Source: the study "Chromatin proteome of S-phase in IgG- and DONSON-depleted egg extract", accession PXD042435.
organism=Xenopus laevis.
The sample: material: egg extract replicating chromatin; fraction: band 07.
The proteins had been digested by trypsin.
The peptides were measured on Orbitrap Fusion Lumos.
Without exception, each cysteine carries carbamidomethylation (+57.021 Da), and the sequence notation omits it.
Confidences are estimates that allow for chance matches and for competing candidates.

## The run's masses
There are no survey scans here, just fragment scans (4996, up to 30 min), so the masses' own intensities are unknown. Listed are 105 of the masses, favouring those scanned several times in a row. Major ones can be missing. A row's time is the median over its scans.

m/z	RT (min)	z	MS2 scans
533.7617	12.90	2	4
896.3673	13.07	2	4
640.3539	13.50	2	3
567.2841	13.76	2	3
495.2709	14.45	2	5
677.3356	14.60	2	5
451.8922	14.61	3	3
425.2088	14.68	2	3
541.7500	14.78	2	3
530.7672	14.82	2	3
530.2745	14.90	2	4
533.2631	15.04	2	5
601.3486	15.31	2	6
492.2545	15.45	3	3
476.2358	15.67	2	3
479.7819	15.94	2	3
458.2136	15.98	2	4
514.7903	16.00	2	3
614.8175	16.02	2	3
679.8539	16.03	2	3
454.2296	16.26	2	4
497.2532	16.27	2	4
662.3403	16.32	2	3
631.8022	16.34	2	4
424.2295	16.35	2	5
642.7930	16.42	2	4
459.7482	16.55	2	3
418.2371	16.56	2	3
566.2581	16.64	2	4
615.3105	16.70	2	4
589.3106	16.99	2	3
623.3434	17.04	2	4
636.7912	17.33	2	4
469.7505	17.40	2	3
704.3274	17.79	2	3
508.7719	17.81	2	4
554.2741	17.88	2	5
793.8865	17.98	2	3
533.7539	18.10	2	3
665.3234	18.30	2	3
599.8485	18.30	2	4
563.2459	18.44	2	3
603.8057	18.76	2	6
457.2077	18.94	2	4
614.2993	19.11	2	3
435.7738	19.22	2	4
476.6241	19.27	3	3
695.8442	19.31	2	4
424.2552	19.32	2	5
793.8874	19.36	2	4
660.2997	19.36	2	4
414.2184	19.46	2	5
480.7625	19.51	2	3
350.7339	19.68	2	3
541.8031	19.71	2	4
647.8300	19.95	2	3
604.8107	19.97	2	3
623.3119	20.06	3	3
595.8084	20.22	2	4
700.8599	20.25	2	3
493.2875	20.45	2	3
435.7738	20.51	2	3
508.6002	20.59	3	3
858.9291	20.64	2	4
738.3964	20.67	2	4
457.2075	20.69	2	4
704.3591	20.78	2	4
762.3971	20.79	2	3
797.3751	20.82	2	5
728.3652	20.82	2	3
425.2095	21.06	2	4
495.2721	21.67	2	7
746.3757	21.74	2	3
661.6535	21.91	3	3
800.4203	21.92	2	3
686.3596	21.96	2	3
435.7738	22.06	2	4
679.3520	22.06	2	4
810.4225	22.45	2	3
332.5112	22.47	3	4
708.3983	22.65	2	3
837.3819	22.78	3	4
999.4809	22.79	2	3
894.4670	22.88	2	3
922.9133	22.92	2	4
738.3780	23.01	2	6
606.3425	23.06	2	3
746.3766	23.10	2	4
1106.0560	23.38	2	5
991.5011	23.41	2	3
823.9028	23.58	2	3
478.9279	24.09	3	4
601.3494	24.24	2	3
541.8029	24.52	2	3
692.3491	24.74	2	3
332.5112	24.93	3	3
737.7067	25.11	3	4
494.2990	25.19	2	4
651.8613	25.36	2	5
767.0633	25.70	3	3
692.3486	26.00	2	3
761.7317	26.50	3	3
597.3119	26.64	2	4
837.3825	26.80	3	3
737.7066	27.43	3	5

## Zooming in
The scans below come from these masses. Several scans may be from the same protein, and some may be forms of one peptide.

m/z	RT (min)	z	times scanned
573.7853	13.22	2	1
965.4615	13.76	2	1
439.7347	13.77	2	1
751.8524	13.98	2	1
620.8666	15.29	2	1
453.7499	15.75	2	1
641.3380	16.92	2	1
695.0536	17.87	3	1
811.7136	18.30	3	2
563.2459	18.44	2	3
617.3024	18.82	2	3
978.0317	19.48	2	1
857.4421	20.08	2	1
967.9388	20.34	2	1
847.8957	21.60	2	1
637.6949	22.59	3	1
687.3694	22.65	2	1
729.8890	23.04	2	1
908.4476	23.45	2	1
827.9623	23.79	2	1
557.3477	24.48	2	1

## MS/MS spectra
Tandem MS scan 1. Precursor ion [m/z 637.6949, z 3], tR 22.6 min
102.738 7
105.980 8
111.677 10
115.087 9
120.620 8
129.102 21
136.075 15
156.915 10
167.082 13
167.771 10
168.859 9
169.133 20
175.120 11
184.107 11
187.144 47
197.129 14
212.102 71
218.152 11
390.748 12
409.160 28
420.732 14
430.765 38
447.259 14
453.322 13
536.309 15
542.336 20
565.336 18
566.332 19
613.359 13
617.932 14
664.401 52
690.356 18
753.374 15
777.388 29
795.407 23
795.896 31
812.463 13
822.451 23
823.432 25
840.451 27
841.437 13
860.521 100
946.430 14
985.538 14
Peaks accounted for: {"y(1)-H2O": 129.102, "b(8)++": 420.732, "y(8)++": 430.765, "y(10)++": 536.309, "internal-PVVFV": 542.336, "y(5)": 565.336, "b(5)-NH3": 566.332, "y(6)": 664.401, "a(8)": 812.463, "b(8)-H2O": 822.451, "b(8)-NH3": 823.432, "b(8)": 840.451, "y(8)": 860.521}
Peptide call: QKLNVADAPNPVVFVATK (about even)
Protein: Metastasis-associated protein MTA2 (XELAEV_18022251mg, A0A974D313), if the peptide is right

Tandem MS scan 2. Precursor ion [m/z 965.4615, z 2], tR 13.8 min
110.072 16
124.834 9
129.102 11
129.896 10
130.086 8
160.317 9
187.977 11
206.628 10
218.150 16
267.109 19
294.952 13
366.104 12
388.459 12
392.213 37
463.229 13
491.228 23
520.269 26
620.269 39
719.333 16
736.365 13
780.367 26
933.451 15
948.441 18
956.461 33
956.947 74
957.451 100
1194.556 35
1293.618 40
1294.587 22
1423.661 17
Peaks accounted for: no assignments
Peptide call: unknown

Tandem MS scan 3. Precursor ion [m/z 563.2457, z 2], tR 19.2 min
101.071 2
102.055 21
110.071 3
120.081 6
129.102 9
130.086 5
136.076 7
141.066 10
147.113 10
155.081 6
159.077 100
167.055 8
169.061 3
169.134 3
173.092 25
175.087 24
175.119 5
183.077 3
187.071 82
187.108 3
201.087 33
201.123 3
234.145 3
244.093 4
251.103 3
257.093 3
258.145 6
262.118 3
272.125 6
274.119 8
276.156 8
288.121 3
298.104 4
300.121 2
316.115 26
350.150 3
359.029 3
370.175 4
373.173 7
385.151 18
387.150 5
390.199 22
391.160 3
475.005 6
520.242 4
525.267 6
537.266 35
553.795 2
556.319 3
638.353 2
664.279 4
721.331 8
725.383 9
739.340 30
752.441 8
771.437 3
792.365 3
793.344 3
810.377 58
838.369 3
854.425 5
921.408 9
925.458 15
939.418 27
Peaks accounted for: no assignments
Peptide call: unknown

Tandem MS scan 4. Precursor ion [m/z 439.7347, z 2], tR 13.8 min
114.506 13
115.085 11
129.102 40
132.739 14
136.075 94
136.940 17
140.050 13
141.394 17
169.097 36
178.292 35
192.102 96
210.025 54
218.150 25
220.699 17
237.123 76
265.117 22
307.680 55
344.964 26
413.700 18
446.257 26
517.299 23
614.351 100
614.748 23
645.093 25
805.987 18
Peaks accounted for: {"y(1)-H2O": 129.102, "imm. Y": 136.075, "internal-PA": 169.097, "y(2)": 218.150, "a(2)": 237.123, "b(2)": 265.117, "y(6)++": 307.680, "y(4)": 446.257, "y(5)": 517.299, "y(6)": 614.351}
Peptide call: YTPAVEAK (highly likely)
Protein: a variant or close relative of Lamina associated protein 2-beta isoform (tmpo.L, O73766)

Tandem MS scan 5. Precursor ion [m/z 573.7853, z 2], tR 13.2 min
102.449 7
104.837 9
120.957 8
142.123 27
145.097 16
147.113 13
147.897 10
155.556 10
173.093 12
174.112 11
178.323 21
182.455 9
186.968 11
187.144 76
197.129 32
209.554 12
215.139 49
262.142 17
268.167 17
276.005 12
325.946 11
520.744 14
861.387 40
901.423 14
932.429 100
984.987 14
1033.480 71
Peaks accounted for: {"internal-TA-CO": 145.097, "y(1)": 147.113, "internal-TA": 173.093, "a(2)": 187.144, "b(2)-H2O": 197.129, "b(2)": 215.139, "y(2)": 262.142, "b(3)-H2O": 268.167, "y(7)": 861.387, "y(8)": 932.429, "y(9)": 1033.480}
Peptide call: ITANEEQVDK (almost certain)
Protein: DNA helicase (xrcc6.L, Q6AZR6)

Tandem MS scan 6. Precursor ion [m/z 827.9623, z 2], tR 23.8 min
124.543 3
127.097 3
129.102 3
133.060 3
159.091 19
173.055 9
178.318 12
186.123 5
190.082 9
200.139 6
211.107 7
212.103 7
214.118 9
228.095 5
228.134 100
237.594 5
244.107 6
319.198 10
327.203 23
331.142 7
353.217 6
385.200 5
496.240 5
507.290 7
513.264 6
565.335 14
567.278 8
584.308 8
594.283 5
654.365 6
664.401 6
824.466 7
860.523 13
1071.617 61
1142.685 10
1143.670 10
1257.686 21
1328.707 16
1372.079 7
Peaks accounted for: {"y(1)-H2O": 129.102, "internal-NV-CO": 186.123, "a(2)": 200.139, "b(2)-NH3": 211.107, "internal-PN": 212.103, "internal-NV": 214.118, "b(2)": 228.134, "y(3)": 319.198, "b(3)": 327.203, "b(5)-NH3": 496.240, "internal-PNPVV": 507.290, "b(5)": 513.264, "y(5)": 565.335, "b(6)-NH3": 567.278, "b(6)": 584.308, "internal-PNPVVF": 654.365, "y(6)": 664.401, "y(8)": 860.523, "y(10)": 1071.617, "y(12)": 1257.686, "y(13)": 1328.707}
Peptide call: LNVADAPNPVVFVATK (almost certain)
Protein: Metastasis-associated protein MTA2 (XELAEV_18022251mg, A0A974D313)

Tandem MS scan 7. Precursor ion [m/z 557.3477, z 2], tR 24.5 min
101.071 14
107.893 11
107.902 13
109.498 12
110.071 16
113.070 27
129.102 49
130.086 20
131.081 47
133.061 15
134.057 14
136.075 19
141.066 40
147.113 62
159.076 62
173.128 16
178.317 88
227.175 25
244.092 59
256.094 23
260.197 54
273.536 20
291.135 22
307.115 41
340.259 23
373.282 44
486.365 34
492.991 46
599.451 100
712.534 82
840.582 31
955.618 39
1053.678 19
Peaks accounted for: {"imm. Q": 101.071, "y(1)-H2O": 129.102, "y(1)-NH3": 130.086, "a(2)": 131.081, "b(2)-H2O": 141.066, "y(1)": 147.113, "b(2)": 159.076, "internal-IL": 227.175, "internal-DQ": 244.092, "b(3)-H2O": 256.094, "y(2)": 260.197, "internal-ILL": 340.259, "y(3)": 373.282, "y(4)": 486.365, "y(5)": 599.451, "y(6)": 712.534, "y(8)": 955.618}
Peptide call: GTDQILLLLK (almost certain)
Protein: Fanconi anemia group B protein (LOC108707919, A0A1L8HCW5)

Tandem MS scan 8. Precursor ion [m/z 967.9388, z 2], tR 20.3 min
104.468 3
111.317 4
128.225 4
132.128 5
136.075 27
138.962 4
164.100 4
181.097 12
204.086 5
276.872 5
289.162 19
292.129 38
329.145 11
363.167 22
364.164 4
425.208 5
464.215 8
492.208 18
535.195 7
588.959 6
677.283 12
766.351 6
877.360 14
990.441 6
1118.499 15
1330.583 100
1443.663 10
Peaks accounted for: {"imm. Y": 136.075, "y(2)": 289.162, "b(2)": 292.129, "internal-QAE": 329.145, "b(3)": 363.167, "a(4)": 464.215, "b(4)": 492.208, "y(6)": 677.283, "y(8)": 877.360, "y(9)": 990.441, "y(10)": 1118.499, "y(12)": 1330.583, "y(13)": 1443.663}
Peptide call: YQAEIPDQLAEGESDNR (almost certain)
Protein: Metastasis-associated protein MTA2 (XELAEV_18022251mg, A0A974D313)

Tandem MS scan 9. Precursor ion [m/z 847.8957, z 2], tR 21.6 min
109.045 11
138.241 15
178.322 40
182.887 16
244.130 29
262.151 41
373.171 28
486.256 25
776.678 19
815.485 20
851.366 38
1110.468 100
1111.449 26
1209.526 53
Peaks accounted for: {"b(3)": 244.130, "y(2)": 262.151, "b(4)": 373.171, "b(5)": 486.256, "y(7)": 851.366, "y(9)": 1110.468, "y(10)": 1209.526}
Peptide call: SGVELVCVNCVTDSR (highly likely)
Protein: Fanconi anemia group B protein (LOC108707919, A0A1L8HCW5)

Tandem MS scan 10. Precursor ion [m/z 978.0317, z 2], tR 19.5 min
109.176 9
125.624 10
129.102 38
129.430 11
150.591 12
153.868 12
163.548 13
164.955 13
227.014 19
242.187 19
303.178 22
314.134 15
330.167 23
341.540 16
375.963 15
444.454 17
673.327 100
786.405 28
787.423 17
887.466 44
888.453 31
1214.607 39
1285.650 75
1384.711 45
Peaks accounted for: {"b(2)": 242.187, "y(2)": 303.178, "internal-SEL": 330.167, "y(6)": 673.327, "y(7)": 786.405, "y(8)": 887.466, "y(11)": 1214.607, "y(12)": 1285.650, "y(13)": 1384.711}
Peptide call: LKSELVANNVTLPSGEQR (highly likely)
Protein: Lamina associated protein 2-beta isoform (tmpo.L, O73766)

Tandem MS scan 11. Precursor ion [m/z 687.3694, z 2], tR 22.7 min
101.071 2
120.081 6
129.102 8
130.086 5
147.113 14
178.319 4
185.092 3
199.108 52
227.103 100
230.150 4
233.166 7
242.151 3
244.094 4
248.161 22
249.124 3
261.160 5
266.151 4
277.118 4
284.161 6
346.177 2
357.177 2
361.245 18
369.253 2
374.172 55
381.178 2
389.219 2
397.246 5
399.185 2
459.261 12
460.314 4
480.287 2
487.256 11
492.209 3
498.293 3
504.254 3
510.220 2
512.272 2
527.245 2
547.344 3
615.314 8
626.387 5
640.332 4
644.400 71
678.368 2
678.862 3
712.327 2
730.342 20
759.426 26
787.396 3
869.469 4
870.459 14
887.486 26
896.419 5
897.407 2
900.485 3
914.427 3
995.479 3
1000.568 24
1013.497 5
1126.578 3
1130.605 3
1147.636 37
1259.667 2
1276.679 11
Peaks accounted for: {"imm. Q": 101.071, "imm. F": 120.081, "y(1)-H2O": 129.102, "y(1)-NH3": 130.086, "y(1)": 147.113, "internal-PS": 185.092, "a(2)": 199.108, "b(2)": 227.103, "y(2)-H2O": 230.150, "internal-FL-CO": 233.166, "internal-LQ": 242.151, "internal-QD": 244.094, "y(2)": 248.161, "internal-EF-CO": 249.124, "internal-FL": 261.160, "internal-PSV-H2O": 266.151, "internal-EF": 277.118, "internal-PSV": 284.161, "a(3)": 346.177, "internal-LQD": 357.177, "y(3)": 361.245, "b(3)": 374.172, "internal-FLQ": 389.219, "internal-PSVL": 397.246, "internal-DPSV": 399.185, "a(4)": 459.261, "y(4)": 460.314, "b(4)": 487.256, "internal-PSVLT": 498.293, "y(5)": 547.344, "b(5)": 615.314, "y(6)-H2O": 626.387, "y(6)": 644.400, "parent-H2O++": 678.368, "parent-NH3++": 678.862, "b(6)-H2O": 712.327, "b(6)": 730.342, "y(7)": 759.426, "y(8)-H2O": 869.469, "y(8)-NH3": 870.459, "y(8)": 887.486, "b(8)-H2O": 896.419, "b(8)-NH3": 897.407, "b(8)": 914.427, "b(9)-H2O": 995.479, "y(9)": 1000.568, "b(9)": 1013.497, "b(10)": 1126.578, "y(10)-NH3": 1130.605, "y(10)": 1147.636, "y(11)": 1276.679}
Peptide call: PEFLQDPSVLTK (almost certain)
Protein: Lamina associated protein 2-beta isoform (tmpo.L, O73766)

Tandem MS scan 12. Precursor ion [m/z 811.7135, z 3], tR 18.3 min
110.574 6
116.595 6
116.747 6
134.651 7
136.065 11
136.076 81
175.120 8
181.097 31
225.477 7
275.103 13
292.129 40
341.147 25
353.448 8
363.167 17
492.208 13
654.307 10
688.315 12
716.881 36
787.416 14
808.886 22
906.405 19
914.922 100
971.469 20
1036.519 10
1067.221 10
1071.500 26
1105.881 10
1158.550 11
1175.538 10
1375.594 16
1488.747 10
Compared with scan 8, the neutral mass is about 498.26 Da heavier. The peaks in common include scan 8's b(2), b(3) and b(4). Moved by the same mass: that scan's y(2) to 787.416 (y(6) here), y(6) to 1175.538 (y(10) here), y(8) to 1375.594 (y(12) here).
Peaks accounted for: {"imm. Y": 136.076, "b(2)-NH3": 275.103, "b(2)": 292.129, "internal-PDQ": 341.147, "b(3)": 363.167, "b(4)": 492.208, "internal-PDQLAE": 654.307, "y(12)++": 688.315, "y(6)": 787.416, "y(14)++": 808.886, "y(16)-NH3++": 906.405, "y(16)++": 914.922, "y(17)++": 971.469, "y(19)++": 1071.500, "y(10)": 1175.538, "y(12)": 1375.594}
Peptide call: YQAEIPDQLAEGESDNRNQQK (highly likely)
Protein: Metastasis-associated protein MTA2 (XELAEV_18022251mg, A0A974D313)

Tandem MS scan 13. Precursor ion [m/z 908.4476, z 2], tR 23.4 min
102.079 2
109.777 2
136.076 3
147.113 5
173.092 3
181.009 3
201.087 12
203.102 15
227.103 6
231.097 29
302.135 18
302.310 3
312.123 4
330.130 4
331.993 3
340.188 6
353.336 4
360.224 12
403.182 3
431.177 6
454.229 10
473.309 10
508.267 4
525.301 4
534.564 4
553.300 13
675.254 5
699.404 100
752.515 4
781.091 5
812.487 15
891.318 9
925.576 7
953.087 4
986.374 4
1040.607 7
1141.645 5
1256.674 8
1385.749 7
Peaks accounted for: {"y(1)": 147.113, "internal-EA-CO": 173.092, "internal-EA": 201.087, "a(2)": 203.102, "internal-PE": 227.103, "b(2)": 231.097, "b(3)": 302.135, "internal-EAE": 330.130, "internal-IPE": 340.188, "y(3)": 360.224, "a(4)": 403.182, "b(4)": 431.177, "internal-PELN": 454.229, "y(4)": 473.309, "internal-PELNV": 553.300, "b(6)": 675.254, "y(6)": 699.404, "y(7)": 812.487, "b(8)": 891.318, "y(8)": 925.576, "y(9)": 1040.607, "y(10)": 1141.645, "y(11)": 1256.674}
Peptide call: TEAEEDTDLIPELNVK (almost certain)
Protein: Lamina associated protein 2-beta isoform (tmpo.L, O73766)

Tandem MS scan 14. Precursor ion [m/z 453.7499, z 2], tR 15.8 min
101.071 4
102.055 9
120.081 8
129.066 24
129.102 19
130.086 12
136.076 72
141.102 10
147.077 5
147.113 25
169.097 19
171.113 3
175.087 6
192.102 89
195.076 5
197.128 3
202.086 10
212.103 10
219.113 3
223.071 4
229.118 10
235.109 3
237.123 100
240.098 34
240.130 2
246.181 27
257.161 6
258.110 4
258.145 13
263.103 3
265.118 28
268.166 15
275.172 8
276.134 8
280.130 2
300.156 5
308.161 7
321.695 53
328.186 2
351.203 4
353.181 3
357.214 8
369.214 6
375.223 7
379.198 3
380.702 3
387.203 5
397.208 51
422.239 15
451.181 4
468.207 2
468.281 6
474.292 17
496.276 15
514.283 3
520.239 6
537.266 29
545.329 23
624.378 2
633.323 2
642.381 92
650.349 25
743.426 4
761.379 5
Peaks accounted for: {"imm. E": 102.055, "y(1)-H2O": 129.102, "y(1)-NH3": 130.086, "imm. Y": 136.076, "internal-PA-CO": 141.102, "y(1)": 147.113, "internal-PA": 169.097, "internal-AV": 171.113, "internal-VE": 229.118, "a(2)": 237.123, "y(2)": 246.181, "b(2)": 265.118, "internal-PAV": 268.166, "internal-AVE": 300.156, "y(6)++": 321.695, "internal-VEV": 328.186, "y(3)-H2O": 357.214, "internal-TPAV": 369.214, "y(3)": 375.223, "internal-PAVE": 397.208, "y(4)": 474.292, "internal-PAVEV": 496.276, "y(5)": 545.329, "y(6)": 642.381, "y(7)": 743.426}
Peptide call: YTPAVEVK (almost certain)
Protein: Lamina associated protein 2-beta isoform (tmpo.L, O73766)

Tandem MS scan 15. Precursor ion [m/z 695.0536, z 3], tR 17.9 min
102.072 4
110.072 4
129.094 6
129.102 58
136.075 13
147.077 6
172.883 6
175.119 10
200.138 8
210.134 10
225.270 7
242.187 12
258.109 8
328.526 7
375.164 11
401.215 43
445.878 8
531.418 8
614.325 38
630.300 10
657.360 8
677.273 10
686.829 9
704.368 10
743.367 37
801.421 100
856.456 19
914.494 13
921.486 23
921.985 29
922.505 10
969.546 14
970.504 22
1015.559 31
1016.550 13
Relative to scan 10, the neutral mass is about 128.09 Da heavier. The peaks in common include that scan's b(2). Shifted by that mass: scan 10's y(6) to 801.421 (y(7) here), y(7) to 914.494 (y(8) here), y(8) to 1015.559 (y(9) here).
Peaks accounted for: {"y(1)-H2O": 129.102, "b(2)": 242.187, "y(7)++": 401.215, "y(18)+++": 657.360, "y(6)": 704.368, "y(7)": 801.421, "y(8)": 914.494, "y(17)++": 921.486, "y(17)++ isotope": 921.985, "b(9)": 969.546, "y(9)": 1015.559}
Peptide call: LKSELVANNVTLPSGEQRK (highly likely)
Protein: Lamina associated protein 2-beta isoform (tmpo.L, O73766)

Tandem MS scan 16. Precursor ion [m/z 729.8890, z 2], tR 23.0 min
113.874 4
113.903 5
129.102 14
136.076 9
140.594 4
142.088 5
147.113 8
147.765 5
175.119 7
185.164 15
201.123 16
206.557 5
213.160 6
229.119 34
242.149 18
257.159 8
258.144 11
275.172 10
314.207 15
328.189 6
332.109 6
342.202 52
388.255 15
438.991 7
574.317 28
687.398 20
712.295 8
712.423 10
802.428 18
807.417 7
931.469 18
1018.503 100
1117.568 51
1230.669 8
Peaks accounted for: {"y(1)-H2O": 129.102, "y(1)": 147.113, "internal-IV-CO": 185.164, "a(2)": 201.123, "internal-IV": 213.160, "b(2)": 229.119, "internal-LQ": 242.149, "y(2)-H2O": 257.159, "y(2)-NH3": 258.144, "y(2)": 275.172, "a(3)": 314.207, "internal-DIV": 328.189, "internal-SED": 332.109, "b(3)": 342.202, "y(3)": 388.255, "y(5)": 574.317, "y(6)": 687.398, "y(7)": 802.428, "y(8)": 931.469, "y(9)": 1018.503, "y(10)": 1117.568, "y(11)": 1230.669}
Peptide call: LDIVSEDIGELQK (almost certain)
Protein: 54 kDa nucleoporin (nup54.L, A0A8J1N0I9)

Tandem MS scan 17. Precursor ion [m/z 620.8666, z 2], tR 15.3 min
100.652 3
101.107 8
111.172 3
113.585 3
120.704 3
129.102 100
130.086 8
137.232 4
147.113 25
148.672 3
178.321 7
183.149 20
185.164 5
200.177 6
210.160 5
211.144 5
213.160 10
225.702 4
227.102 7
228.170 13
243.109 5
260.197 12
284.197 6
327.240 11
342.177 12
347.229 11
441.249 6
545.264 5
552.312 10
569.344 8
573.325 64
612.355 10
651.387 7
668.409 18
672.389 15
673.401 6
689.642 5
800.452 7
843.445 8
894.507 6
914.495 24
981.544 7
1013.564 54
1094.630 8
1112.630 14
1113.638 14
Peaks accounted for: {"a(1)": 101.107, "y(1)-H2O": 129.102, "y(1)-NH3": 130.086, "y(1)": 147.113, "a(2)": 200.177, "b(2)-H2O": 210.160, "b(2)-NH3": 211.144, "internal-PE": 227.102, "b(2)": 228.170, "internal-NQ": 243.109, "y(2)": 260.197, "b(3)": 327.240, "internal-VNQ": 342.177, "y(3)": 347.229, "internal-VVNQ": 441.249, "b(5)-NH3": 552.312, "b(5)": 569.344, "y(5)": 573.325, "parent-NH3++": 612.355, "b(6)-NH3": 651.387, "b(6)": 668.409, "y(6)": 672.389, "y(7)": 800.452, "b(8)": 894.507, "y(8)": 914.495, "b(9)": 981.544, "y(9)": 1013.564, "b(10)": 1094.630, "y(10)": 1112.630, "y(10) isotope": 1113.638}
Peptide call: KVVNQVPESLK (almost certain)
Protein: Lamina associated protein 2-beta isoform (tmpo.L, O73766)

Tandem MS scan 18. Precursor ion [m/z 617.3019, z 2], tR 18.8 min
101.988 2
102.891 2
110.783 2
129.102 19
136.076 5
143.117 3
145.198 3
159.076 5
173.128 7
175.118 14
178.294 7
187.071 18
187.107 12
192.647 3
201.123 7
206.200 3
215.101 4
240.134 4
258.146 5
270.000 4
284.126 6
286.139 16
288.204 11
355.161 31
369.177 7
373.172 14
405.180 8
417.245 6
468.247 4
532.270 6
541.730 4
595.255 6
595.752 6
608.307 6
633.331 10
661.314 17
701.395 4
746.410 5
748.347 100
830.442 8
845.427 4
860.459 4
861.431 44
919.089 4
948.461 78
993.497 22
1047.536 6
Peaks accounted for: {"a(2)": 159.076, "internal-SI-CO": 173.128, "y(1)": 175.118, "b(2)": 187.071, "internal-VS": 187.107, "internal-SI": 201.123, "internal-DV": 215.101, "a(3)": 258.146, "b(3)": 286.139, "y(2)": 288.204, "b(4)-H2O": 355.161, "b(4)": 373.172, "y(3)": 417.245, "b(5)-H2O": 468.247, "y(4)": 532.270, "y(5)": 661.314, "y(6)": 748.347, "y(7)": 861.431, "y(8)": 948.461, "y(9)": 1047.536}
Peptide call: ADVSISEDELR (almost certain)
Protein: DNA helicase (xrcc6.L, Q6AZR6)

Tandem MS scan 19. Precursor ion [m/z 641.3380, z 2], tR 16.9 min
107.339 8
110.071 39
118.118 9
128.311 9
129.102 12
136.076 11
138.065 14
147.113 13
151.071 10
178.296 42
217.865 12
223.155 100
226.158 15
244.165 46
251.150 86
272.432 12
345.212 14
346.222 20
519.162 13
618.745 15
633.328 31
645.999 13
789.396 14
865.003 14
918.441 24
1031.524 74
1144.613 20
Peaks accounted for: {"imm. H": 110.071, "y(1)-H2O": 129.102, "y(1)": 147.113, "a(2)": 223.155, "y(2)": 244.165, "b(2)": 251.150, "y(3)": 345.212, "b(3)-H2O": 346.222, "y(7)": 789.396, "y(8)": 918.441, "y(9)": 1031.524, "y(10)": 1144.613}
Peptide call: HIIEDSLETPK (almost certain)
Protein: Lamina associated protein 2-beta isoform (tmpo.L, O73766)

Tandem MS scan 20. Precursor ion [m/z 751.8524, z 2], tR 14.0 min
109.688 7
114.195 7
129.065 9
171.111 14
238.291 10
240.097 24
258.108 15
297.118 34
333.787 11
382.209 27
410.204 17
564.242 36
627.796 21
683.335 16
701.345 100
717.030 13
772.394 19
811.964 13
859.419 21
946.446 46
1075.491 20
Peaks accounted for: {"internal-GL": 171.111, "b(2)-H2O": 240.097, "b(2)": 258.108, "b(3)-H2O": 297.118, "b(4)-H2O": 410.204, "y(7)-H2O": 683.335, "y(7)": 701.345, "y(9)": 859.419, "y(10)": 946.446, "y(11)": 1075.491}
Peptide call: EQGLESSAPPADSSK (highly likely)
Protein: Lamina associated protein 2-beta isoform (tmpo.L, O73766)

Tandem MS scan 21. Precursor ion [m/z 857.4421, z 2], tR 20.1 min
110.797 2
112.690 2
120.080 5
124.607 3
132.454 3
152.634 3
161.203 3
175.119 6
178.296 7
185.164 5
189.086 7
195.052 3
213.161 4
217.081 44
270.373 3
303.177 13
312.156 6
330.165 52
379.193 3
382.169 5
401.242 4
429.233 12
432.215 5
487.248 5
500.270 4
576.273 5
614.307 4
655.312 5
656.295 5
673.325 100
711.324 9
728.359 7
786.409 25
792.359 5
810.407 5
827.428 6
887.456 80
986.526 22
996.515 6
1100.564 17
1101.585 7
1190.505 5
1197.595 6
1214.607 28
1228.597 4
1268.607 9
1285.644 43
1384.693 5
Relative to scan 10, this peptide measures about 241.18 Da lighter. Recurring here: scan 10's y(2), y(6), y(7), y(8), y(11) and y(12).
Peaks accounted for: {"y(1)": 175.119, "internal-LV-CO": 185.164, "a(2)": 189.086, "internal-LV": 213.161, "b(2)": 217.081, "y(2)": 303.177, "b(3)-H2O": 312.156, "b(3)": 330.165, "b(4)": 429.233, "y(3)": 432.215, "b(5)": 500.270, "y(5)": 576.273, "b(6)": 614.307, "y(6)-H2O": 655.312, "y(6)-NH3": 656.295, "y(6)": 673.325, "b(7)-NH3": 711.324, "b(7)": 728.359, "y(7)": 786.409, "b(8)": 827.428, "y(8)": 887.456, "y(9)": 986.526, "y(10)": 1100.564, "y(11)-NH3": 1197.595, "y(11)": 1214.607, "y(12)": 1285.644}
Peptide call: SELVANNVTLPSGEQR (almost certain)
Protein: Lamina associated protein 2-beta isoform (tmpo.L, O73766)

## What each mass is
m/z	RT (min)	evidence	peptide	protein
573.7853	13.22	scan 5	ITANEEQVDK	xrcc6.L
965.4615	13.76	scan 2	unassigned	-
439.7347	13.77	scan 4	YTPAVEAK	a variant or close relative of tmpo.L
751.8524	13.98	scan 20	EQGLESSAPPADSSK	tmpo.L
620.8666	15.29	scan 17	KVVNQVPESLK	tmpo.L
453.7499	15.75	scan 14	YTPAVEVK	tmpo.L
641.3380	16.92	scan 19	HIIEDSLETPK	tmpo.L
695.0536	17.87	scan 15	LKSELVANNVTLPSGEQRK	tmpo.L
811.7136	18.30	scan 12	YQAEIPDQLAEGESDNRNQQK	Metastasis-associated protein MTA2 (A0A974D313)
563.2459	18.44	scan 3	unassigned	-
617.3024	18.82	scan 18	ADVSISEDELR	xrcc6.L
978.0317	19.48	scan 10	LKSELVANNVTLPSGEQR	tmpo.L
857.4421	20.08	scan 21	SELVANNVTLPSGEQR	tmpo.L
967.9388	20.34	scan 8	YQAEIPDQLAEGESDNR	Metastasis-associated protein MTA2 (A0A974D313)
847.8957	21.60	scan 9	SGVELVCVNCVTDSR	Fanconi anemia group B protein (A0A1L8HCW5)
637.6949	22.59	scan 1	QKLNVADAPNPVVFVATK (uncertain)	Metastasis-associated protein MTA2 (A0A974D313), if the peptide is right
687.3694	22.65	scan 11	PEFLQDPSVLTK	tmpo.L
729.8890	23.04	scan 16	LDIVSEDIGELQK	nup54.L
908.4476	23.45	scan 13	TEAEEDTDLIPELNVK	tmpo.L
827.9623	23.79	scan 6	LNVADAPNPVVFVATK	Metastasis-associated protein MTA2 (A0A974D313)
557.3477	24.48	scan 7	GTDQILLLLK	Fanconi anemia group B protein (A0A1L8HCW5)

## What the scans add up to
- Scans 4, 10, 11, 13, 14, 15, 17, 19, 20 and 21: 10 peptides of Lamina associated protein 2-beta isoform (tmpo.L, O73766) or of its close relatives.
- Scans 5 and 18: 2 peptides of DNA helicase (xrcc6.L, Q6AZR6). These scans cover residues 450-459 and 557-567 of its 611 residues.
- Scans 6, 8 and 12: 3 peptides of Metastasis-associated protein MTA2 (XELAEV_18022251mg, A0A974D313). These scans cover residues 207-227 and 651-666 of its 724 residues. Scan 1 may belong here too.
- Scans 7 and 9: 2 peptides of Fanconi anemia group B protein (LOC108707919, A0A1L8HCW5). These scans cover residues 70-84 and 331-340 of its 858 residues.